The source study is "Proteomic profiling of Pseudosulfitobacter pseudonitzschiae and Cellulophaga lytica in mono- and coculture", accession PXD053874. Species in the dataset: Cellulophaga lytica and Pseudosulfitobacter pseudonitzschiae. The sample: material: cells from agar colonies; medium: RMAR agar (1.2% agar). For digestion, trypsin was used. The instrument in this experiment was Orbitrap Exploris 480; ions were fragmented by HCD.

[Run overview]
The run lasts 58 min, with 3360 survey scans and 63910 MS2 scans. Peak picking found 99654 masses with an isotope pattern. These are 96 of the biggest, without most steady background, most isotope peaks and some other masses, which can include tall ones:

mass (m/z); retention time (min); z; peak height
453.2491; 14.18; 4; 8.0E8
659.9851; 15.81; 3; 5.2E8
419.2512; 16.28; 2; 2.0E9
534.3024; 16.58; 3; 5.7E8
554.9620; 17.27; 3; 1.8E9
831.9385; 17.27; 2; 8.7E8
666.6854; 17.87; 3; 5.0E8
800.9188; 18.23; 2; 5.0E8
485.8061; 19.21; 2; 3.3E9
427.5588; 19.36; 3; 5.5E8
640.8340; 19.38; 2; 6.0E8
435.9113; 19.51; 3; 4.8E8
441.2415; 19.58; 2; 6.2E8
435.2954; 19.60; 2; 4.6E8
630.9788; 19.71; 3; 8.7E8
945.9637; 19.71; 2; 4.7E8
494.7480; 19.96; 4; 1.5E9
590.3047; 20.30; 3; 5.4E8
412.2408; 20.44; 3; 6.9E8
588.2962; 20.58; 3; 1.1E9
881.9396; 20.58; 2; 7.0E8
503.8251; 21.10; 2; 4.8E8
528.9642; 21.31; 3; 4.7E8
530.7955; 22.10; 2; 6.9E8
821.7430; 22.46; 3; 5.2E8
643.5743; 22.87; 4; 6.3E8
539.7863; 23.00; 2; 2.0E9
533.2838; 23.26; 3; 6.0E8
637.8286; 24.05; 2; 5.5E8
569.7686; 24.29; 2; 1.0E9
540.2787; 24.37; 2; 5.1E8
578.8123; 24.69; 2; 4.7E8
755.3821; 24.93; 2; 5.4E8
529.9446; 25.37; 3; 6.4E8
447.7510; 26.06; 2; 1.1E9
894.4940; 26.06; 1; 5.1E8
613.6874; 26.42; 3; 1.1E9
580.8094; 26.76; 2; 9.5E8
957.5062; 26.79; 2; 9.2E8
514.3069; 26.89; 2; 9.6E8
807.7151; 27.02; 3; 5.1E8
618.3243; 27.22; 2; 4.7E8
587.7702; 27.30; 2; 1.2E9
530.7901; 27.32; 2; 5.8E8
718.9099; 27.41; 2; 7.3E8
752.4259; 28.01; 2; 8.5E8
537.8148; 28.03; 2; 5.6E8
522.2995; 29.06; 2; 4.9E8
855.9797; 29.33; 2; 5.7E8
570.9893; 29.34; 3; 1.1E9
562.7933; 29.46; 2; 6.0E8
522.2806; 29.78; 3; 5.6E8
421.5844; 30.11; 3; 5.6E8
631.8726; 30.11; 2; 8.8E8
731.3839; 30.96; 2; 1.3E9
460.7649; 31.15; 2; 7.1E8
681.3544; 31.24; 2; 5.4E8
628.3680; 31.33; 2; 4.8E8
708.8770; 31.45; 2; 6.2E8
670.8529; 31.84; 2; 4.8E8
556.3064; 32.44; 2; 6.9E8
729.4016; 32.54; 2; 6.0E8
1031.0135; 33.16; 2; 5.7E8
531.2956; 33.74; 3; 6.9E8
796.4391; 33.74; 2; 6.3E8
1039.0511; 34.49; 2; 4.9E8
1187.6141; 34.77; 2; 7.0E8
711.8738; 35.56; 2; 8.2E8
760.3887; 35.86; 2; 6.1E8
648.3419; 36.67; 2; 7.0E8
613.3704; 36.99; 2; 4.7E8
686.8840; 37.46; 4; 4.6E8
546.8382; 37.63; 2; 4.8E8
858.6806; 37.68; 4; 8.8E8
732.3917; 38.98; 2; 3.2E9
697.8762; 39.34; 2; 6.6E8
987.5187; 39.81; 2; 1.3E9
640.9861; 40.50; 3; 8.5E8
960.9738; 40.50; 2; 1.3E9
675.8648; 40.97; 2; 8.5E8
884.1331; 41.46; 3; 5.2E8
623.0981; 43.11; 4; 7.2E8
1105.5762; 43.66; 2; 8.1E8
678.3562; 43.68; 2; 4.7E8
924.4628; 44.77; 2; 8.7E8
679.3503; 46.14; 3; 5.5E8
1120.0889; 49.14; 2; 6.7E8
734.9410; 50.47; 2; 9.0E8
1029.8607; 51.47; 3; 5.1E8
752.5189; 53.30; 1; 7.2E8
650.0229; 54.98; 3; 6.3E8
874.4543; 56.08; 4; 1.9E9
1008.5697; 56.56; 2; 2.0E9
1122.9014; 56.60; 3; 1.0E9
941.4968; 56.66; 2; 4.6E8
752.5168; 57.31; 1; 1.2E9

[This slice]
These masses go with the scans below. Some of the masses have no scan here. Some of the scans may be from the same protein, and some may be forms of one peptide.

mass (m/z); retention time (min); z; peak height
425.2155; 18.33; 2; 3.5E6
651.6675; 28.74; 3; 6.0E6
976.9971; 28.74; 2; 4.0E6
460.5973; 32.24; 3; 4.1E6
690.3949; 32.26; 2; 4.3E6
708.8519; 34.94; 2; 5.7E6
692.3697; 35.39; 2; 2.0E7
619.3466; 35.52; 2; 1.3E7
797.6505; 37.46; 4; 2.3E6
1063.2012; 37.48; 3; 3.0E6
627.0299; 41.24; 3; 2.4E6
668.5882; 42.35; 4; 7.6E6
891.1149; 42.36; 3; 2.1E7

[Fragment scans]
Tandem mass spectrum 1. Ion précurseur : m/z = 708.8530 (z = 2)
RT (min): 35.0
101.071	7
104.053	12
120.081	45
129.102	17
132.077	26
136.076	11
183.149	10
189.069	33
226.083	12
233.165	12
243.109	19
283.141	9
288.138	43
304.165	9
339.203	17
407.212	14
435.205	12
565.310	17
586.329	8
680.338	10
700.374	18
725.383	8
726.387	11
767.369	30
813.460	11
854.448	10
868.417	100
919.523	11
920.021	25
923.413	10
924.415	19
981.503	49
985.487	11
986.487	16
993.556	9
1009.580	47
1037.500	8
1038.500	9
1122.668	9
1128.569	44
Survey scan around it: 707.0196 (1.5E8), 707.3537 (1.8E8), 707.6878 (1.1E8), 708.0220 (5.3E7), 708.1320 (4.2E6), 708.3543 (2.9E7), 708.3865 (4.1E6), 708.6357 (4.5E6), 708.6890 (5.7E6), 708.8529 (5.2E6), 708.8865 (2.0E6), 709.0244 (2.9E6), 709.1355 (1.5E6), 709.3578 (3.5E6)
Assignments:
ion	m/z
y4	565.310
y5	680.338
y6	767.369
y7	868.417
y8	981.503
y9	1128.569
b2	189.069
b3	288.138
b4	435.205
a4	407.212
GVF internal	304.165
Imm-M	104.053
Imm-F	120.081
Imm-Y	136.076
Candidates:
  MGVFITSDLNYR via the M+1 peak 0.90
Source protein: PfkB domain protein (Celly_2363, F0RGX7)

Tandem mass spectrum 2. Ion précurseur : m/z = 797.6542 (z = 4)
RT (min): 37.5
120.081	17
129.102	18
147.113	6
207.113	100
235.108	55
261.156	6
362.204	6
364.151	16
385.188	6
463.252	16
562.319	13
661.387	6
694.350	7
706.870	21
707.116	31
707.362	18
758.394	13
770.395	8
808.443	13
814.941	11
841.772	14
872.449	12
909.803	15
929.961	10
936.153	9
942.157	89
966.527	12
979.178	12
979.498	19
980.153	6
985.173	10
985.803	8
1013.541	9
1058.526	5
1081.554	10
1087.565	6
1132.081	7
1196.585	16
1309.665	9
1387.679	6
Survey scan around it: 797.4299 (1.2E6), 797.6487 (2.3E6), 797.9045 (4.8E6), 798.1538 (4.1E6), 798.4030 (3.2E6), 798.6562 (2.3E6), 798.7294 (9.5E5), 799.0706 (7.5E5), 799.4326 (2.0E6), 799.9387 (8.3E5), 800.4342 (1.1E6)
Assignments:
ion	m/z
y1	147.113
y2	261.156
y3	362.204
y4	463.252
y5	562.319
y6	661.387
y9	966.527
y10	1081.554
y11	1196.585
y12	1309.665
y21+++	770.395
y23+++	841.772
y25+++	909.803
y26+++	942.157
y26++++	706.870
y27+++	985.173
b2	235.108
b3	364.151
y1-H2O	129.102
a2	207.113
Imm-F	120.081
y26++++ isotope	707.116
y26++++ 2nd isotope	707.362
Candidates:
  SFEPGFTLAERADTLDKLDDGTFVVTTNK 0.99
Source protein: Ferredoxin--NADP reductase (Celly_1975, F0RD96)

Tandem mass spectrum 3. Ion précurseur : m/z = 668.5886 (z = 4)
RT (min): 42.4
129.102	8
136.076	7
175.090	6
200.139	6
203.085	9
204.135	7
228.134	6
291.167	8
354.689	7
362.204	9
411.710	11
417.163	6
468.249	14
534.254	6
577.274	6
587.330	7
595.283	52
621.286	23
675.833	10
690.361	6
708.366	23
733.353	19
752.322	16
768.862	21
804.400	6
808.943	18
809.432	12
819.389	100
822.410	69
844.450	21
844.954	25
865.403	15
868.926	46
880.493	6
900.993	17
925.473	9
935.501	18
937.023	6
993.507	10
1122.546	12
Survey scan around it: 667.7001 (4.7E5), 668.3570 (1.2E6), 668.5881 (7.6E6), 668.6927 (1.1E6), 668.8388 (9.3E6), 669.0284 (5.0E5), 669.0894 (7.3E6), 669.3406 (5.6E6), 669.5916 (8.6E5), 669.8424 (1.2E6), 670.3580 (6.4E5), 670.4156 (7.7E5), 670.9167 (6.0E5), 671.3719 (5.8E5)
Assignments:
ion	m/z
y2	204.135
y3	291.167
y4	362.204
y6	534.254
y7	621.286
y8	752.322
y9	865.403
y10	993.507
y11	1122.546
y13++	675.833
y14++	733.353
y15++	768.862
y16++	819.389
y17++	868.926
y18++	925.473
b6	595.283
b7	708.366
b7++	354.689
b8	822.410
b8++	411.710
b9	935.501
b9++	468.249
y1-H2O	129.102
b6-H2O	577.274
b7-H2O	690.361
b8-H2O	804.400
IN-CO internal	200.139
IN internal	228.134
TADE internal	417.163
Candidates:
  HTIAGDINLVTADEVEKLMSGDASGK 0.99
Source protein: PfkB domain protein (Celly_2363, F0RGX7)

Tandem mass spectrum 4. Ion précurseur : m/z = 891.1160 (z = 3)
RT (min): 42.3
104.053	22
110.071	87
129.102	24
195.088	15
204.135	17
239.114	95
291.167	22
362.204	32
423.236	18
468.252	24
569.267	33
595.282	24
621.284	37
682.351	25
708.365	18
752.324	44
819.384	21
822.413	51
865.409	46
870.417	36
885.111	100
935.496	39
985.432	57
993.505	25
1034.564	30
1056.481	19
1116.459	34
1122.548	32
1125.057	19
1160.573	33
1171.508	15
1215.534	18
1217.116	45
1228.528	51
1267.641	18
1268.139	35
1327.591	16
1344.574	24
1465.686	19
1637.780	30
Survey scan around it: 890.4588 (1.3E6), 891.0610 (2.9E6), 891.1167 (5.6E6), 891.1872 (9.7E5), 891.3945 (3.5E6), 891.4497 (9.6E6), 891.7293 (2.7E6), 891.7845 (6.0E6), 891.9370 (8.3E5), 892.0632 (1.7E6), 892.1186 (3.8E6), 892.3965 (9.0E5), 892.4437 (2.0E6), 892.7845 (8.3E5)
The same neutral mass as scan 3, at another charge and at about the same time. The peaks in common include scan 3's y3, y4, y7, y8, y9, y10, y11 and y16++.
Assignments:
ion	m/z
y2	204.135
y3	291.167
y4	362.204
y7	621.284
y8	752.324
y9	865.409
y10	993.505
y11	1122.548
y14	1465.686
y16	1637.780
y16++	819.384
y22++	1125.057
y23++	1160.573
y24++	1217.116
y25++	1267.641
b2	239.114
b4	423.236
b6	595.282
b7	708.365
b8	822.413
b9	935.496
b9++	468.252
b10	1034.564
y1-H2O	129.102
p-H2O+++	885.111
Imm-M	104.053
Imm-H	110.071
y25++ isotope	1268.139
Candidates:
  HTIAGDINLVTADEVEKLMSGDASGK 0.99
Source protein: PfkB domain protein (Celly_2363, F0RGX7)
Likely interfering peptide: ERNYFGSMMVEVGDADGMISGYSR (3+, m/z 891.06): y5 569.267, y6 682.351, y8 870.417, y10 1056.481, b9 1116.459, y11 1171.508, b10 1215.534, y12 1228.528, y13 1327.591, b11 1344.574

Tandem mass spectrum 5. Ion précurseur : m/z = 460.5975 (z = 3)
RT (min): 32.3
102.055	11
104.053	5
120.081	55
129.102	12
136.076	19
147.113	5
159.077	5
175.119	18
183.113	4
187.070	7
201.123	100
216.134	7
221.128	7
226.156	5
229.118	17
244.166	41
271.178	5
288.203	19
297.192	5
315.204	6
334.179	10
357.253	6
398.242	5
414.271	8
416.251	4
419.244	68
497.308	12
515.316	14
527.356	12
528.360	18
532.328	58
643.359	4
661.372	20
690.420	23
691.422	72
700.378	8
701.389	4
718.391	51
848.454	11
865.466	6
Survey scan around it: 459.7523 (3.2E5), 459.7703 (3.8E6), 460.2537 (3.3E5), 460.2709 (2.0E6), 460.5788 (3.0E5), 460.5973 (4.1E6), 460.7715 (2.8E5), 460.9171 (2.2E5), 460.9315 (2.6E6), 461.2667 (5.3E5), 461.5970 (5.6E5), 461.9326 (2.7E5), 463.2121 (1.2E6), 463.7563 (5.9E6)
Assignments:
ion	m/z
y1	175.119
y2	288.203
y3	419.244
y4	532.328
y5	661.372
y6	718.391
y7	865.466
b2	216.134
b3	315.204
b4	414.271
b5	515.316
b8	848.454
y2-NH3	271.178
y5-H2O	643.359
y6-H2O	700.378
b3-H2O	297.192
b5-H2O	497.308
GE-CO internal	159.077
VT-H2O internal	183.113
GE internal	187.070
VT internal	201.123
Imm-E	102.055
Imm-M	104.053
Imm-F	120.081
Candidates:
  SKVVTFGEIMLR 0.99
Source protein: PfkB domain protein (Celly_2363, F0RGX7)

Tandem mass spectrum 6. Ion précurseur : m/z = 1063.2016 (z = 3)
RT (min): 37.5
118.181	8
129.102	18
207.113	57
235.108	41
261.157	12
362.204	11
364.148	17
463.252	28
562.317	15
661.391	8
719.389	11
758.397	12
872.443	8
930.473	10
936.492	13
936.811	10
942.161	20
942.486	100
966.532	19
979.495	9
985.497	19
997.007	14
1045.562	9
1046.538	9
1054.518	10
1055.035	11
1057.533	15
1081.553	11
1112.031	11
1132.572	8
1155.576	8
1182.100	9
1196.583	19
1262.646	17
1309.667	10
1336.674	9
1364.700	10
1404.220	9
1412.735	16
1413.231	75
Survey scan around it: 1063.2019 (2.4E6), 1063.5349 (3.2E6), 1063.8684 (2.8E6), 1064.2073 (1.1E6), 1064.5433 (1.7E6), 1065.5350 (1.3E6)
The same neutral mass as scan 2, at another charge and at about the same time. Recurring here: scan 2's y3, y4, y5, y6, y9, y10, y11 and y12.
Assignments:
ion	m/z
y2	261.157
y3	362.204
y4	463.252
y5	562.317
y6	661.391
y9	966.532
y10	1081.553
y11	1196.583
y12	1309.667
y13++	719.389
y19++	1055.035
y26++	1412.735
b2	235.108
b3	364.148
y1-H2O	129.102
y19-NH3++	1046.538
y26-NH3++	1404.220
a2	207.113
p-NH3+++	1057.533
Candidates:
  SFEPGFTLAERADTLDKLDDGTFVVTTNK 0.90
Source protein: Ferredoxin--NADP reductase (Celly_1975, F0RD96)

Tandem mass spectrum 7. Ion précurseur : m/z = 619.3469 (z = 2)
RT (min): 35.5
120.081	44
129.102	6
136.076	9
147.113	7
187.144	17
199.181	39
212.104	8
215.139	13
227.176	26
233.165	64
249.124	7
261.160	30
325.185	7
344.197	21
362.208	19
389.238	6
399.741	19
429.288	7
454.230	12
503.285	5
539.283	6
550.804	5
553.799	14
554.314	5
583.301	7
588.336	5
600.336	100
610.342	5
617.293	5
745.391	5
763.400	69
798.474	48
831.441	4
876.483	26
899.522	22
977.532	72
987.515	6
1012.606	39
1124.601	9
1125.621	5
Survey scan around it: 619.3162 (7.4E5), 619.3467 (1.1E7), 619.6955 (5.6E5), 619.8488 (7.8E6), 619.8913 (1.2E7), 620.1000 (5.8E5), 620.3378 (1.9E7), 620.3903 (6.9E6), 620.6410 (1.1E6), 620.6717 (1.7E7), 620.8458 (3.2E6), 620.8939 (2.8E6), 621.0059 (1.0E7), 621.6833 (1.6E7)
Assignments:
ion	m/z
y1	147.113
y3	389.238
y4	503.285
y5	600.336
y6	763.400
y7	876.483
y8	977.532
y9	1124.601
b2	261.160
b3	362.208
y1-H2O	129.102
y6-H2O	745.391
y9-H2O++	553.799
b3-H2O	344.197
b7-H2O	831.441
a2	233.165
p-H2O++	610.342
TL-CO internal	187.144
PN internal	212.104
TL internal	215.139
FT internal	249.124
PNL internal	325.185
PNLE internal	454.230
Imm-F	120.081
Imm-Y	136.076
Candidates:
  LFTLYPNLEK 0.99
Source protein: PfkB domain protein (Celly_2363, F0RGX7)
Likely interfering peptide: LILTPIEQAIK (2+, m/z 619.89): b2 227.176, y5 588.336, y7 798.474, y8 899.522, y9 1012.606

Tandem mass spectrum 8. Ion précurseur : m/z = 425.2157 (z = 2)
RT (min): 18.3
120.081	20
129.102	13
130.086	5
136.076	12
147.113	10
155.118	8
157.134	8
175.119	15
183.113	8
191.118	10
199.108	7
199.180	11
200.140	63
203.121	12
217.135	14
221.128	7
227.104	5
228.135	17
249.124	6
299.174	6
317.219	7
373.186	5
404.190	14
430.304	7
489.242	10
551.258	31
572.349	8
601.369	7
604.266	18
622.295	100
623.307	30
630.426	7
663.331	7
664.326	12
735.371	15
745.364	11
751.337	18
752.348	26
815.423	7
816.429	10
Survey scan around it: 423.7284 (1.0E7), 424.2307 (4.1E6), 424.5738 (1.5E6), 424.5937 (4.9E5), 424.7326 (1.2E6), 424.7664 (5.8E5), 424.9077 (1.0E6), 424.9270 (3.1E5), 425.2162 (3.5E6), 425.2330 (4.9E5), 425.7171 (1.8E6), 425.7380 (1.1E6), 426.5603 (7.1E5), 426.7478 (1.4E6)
Assignments:
ion	m/z
y1	175.119
y4	404.190
y5	551.258
y6	622.295
b2	228.135
b3	299.174
a2	200.140
Imm-F	120.081
Candidates:
  NIAFGGDR 0.99
Source protein: PfkB domain protein (Celly_2363, F0RGX7)

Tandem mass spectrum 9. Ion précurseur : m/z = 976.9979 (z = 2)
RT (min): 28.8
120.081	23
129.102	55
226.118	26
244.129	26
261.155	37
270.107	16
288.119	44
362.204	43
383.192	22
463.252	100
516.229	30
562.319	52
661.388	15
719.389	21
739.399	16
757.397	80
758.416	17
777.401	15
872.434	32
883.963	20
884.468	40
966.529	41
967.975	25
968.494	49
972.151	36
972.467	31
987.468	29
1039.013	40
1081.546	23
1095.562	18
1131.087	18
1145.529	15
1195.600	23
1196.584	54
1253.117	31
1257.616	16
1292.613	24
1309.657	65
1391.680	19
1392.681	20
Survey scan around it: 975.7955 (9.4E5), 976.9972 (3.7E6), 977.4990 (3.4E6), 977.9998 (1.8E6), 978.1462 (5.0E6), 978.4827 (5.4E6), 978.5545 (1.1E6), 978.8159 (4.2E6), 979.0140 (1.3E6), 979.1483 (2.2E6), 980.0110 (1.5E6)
Against scan 6, the neutral mass is about 1234.60 Da lighter. Recurring here: that scan's y4, y5, y6, y9, y10, y11, y12 and y13++.
Assignments:
ion	m/z
y2	261.155
y3	362.204
y4	463.252
y5	562.319
y6	661.388
y9	966.529
y10	1081.546
y11	1196.584
y12	1309.657
y13++	719.389
y16++	883.963
b3	288.119
b5	516.229
b7	757.397
b8	872.434
b9	987.468
b11	1145.529
b12	1292.613
b13	1391.680
y1-H2O	129.102
y2-NH3	244.129
b3-H2O	270.107
b4-H2O	383.192
b7-H2O	739.399
p-H2O++	967.975
p-NH3++	968.494
Imm-F	120.081
y16++ isotope	884.468
b13 isotope	1392.681
Candidates:
  ADTLDKLDDGTFVVTTNK 0.99
Source protein: Ferredoxin--NADP reductase (Celly_1975, F0RD96)

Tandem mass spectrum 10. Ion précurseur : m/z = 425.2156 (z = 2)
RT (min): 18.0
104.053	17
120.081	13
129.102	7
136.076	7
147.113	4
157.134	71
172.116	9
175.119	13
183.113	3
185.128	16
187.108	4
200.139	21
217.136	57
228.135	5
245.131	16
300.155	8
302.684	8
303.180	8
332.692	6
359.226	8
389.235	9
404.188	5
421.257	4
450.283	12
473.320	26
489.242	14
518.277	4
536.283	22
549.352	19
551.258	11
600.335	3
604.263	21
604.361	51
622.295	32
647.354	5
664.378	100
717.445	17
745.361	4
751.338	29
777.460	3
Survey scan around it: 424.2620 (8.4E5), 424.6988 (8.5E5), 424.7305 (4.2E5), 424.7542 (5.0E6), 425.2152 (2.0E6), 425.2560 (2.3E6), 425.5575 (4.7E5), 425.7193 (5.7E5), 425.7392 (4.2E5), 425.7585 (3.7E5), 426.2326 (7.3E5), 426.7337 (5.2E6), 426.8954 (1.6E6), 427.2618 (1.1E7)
Same precursor as scan 8 and at about the same time. The peaks in common include that scan's b2, y1, y4, y5 and y6.
Assignments:
ion	m/z
y1	175.119
y4	404.188
y5	551.258
y6	622.295
b2	228.135
a2	200.139
Imm-F	120.081
Candidates:
  NIAFGGDR 0.90
Source protein: PfkB domain protein (Celly_2363, F0RGX7)
Likely interfering peptide: LADVFRK (2+, m/z 424.75): y1 147.113, b2 185.128, b3 300.155, y3 450.283, y4 549.352, y5 664.378

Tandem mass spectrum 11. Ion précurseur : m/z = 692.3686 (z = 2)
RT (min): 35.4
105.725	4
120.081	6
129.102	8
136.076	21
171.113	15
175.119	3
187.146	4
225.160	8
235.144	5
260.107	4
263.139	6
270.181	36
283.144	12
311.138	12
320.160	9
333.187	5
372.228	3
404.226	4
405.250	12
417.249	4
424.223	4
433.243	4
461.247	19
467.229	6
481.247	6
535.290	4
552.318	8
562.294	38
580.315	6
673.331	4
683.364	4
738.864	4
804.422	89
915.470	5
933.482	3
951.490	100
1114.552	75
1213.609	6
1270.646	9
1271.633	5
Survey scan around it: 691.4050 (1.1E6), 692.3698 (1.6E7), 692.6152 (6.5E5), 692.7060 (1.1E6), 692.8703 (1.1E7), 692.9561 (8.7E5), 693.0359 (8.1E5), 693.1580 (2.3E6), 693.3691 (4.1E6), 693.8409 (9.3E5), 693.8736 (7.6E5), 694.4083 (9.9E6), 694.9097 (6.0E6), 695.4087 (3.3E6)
Assignments:
ion	m/z
y1	175.119
y3	333.187
y4	404.226
y5	461.247
y6	562.294
y8	804.422
y9	951.490
y10	1114.552
y12	1270.646
b2	171.113
b3	270.181
b4	433.243
b5	580.315
y7-H2O	673.331
y9-H2O	933.482
a4	405.250
a5	552.318
p-H2O++	683.364
VY-CO internal	235.144
VY internal	263.139
YF-CO internal	283.144
YF internal	311.138
GVY internal	320.160
YFL internal	424.223
GVYF internal	467.229
Imm-F	120.081
Imm-Y	136.076
Candidates:
  LGVYFLETGAGTR 0.99
Source protein: PfkB domain protein (Celly_2363, F0RGX7)

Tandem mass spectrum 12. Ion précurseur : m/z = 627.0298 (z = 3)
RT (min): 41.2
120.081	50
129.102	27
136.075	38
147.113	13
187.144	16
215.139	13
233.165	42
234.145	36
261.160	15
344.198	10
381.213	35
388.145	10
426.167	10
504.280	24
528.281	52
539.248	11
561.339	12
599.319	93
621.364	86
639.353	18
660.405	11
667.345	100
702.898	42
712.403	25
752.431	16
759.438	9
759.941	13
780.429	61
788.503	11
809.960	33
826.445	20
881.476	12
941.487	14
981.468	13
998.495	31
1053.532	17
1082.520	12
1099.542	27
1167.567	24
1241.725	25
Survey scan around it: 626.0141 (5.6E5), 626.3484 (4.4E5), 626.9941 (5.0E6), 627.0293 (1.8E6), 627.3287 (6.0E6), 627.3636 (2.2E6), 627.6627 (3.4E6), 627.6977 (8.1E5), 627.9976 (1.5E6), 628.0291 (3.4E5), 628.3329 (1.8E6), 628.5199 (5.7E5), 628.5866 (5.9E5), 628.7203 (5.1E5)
Against scan 7, this peptide measures about 641.39 Da heavier. Recurring here: scan 7's b2. Shifted by that mass: that scan's y1 to 788.503 (y7 here), y5 to 1241.725 (y11 here).
Assignments:
ion	m/z
y5	561.339
y6	660.405
y7	788.503
y11	1241.725
y11++	621.364
y12++	702.898
y13++	759.438
y14++	809.960
b2	261.160
b3-H2O	344.198
a2	233.165
Imm-F	120.081
Imm-Y	136.075
y13++ isotope	759.941
Candidates:
  LFTLYPNLEKVATTLR 0.90
Source protein: PfkB domain protein (Celly_2363, F0RGX7)
Likely interfering peptide: KLDFYITGDNLAFFSK (3+, m/z 626.99): y1 147.113, y2 234.145, y3 381.213, b4 504.280, y4 528.281, y5 599.319, b5 667.345, y6 712.403, b6 780.429, y7 826.445, b7 881.476, y9 998.495, b9 1053.532, y10 1099.542, b10 1167.567

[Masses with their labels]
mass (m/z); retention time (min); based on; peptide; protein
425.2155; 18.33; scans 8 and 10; NIAFGGDR; PfkB domain protein (F0RGX7)
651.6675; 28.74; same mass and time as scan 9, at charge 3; ADTLDKLDDGTFVVTTNK; Ferredoxin--NADP reductase (F0RD96)
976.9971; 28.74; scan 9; ADTLDKLDDGTFVVTTNK; Ferredoxin--NADP reductase (F0RD96)
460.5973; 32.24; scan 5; SKVVTFGEIMLR; PfkB domain protein (F0RGX7)
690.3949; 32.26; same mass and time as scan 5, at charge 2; SKVVTFGEIMLR; PfkB domain protein (F0RGX7)
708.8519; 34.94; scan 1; MGVFITSDLNYR via the M+1 peak; PfkB domain protein (F0RGX7)
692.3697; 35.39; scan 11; LGVYFLETGAGTR; PfkB domain protein (F0RGX7)
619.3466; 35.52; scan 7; LFTLYPNLEK; PfkB domain protein (F0RGX7)
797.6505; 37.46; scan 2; SFEPGFTLAERADTLDKLDDGTFVVTTNK; Ferredoxin--NADP reductase (F0RD96)
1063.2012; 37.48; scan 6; SFEPGFTLAERADTLDKLDDGTFVVTTNK; Ferredoxin--NADP reductase (F0RD96)
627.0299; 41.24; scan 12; LFTLYPNLEKVATTLR; PfkB domain protein (F0RGX7)
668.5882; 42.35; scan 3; HTIAGDINLVTADEVEKLMSGDASGK; PfkB domain protein (F0RGX7)
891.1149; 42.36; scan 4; HTIAGDINLVTADEVEKLMSGDASGK; PfkB domain protein (F0RGX7)

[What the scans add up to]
- Scans 1, 3, 4, 5, 7, 8, 10, 11 and 12: 7 peptides of PfkB domain protein (Celly_2363, F0RGX7). These scans cover residues 2-13, 78-98, 158-169, 226-241 and 312-337 of its 340 residues.
- Scans 2, 6 and 9: 2 peptides of Ferredoxin--NADP reductase (Celly_1975, F0RD96). These scans cover residues 75-103 of its 353 residues.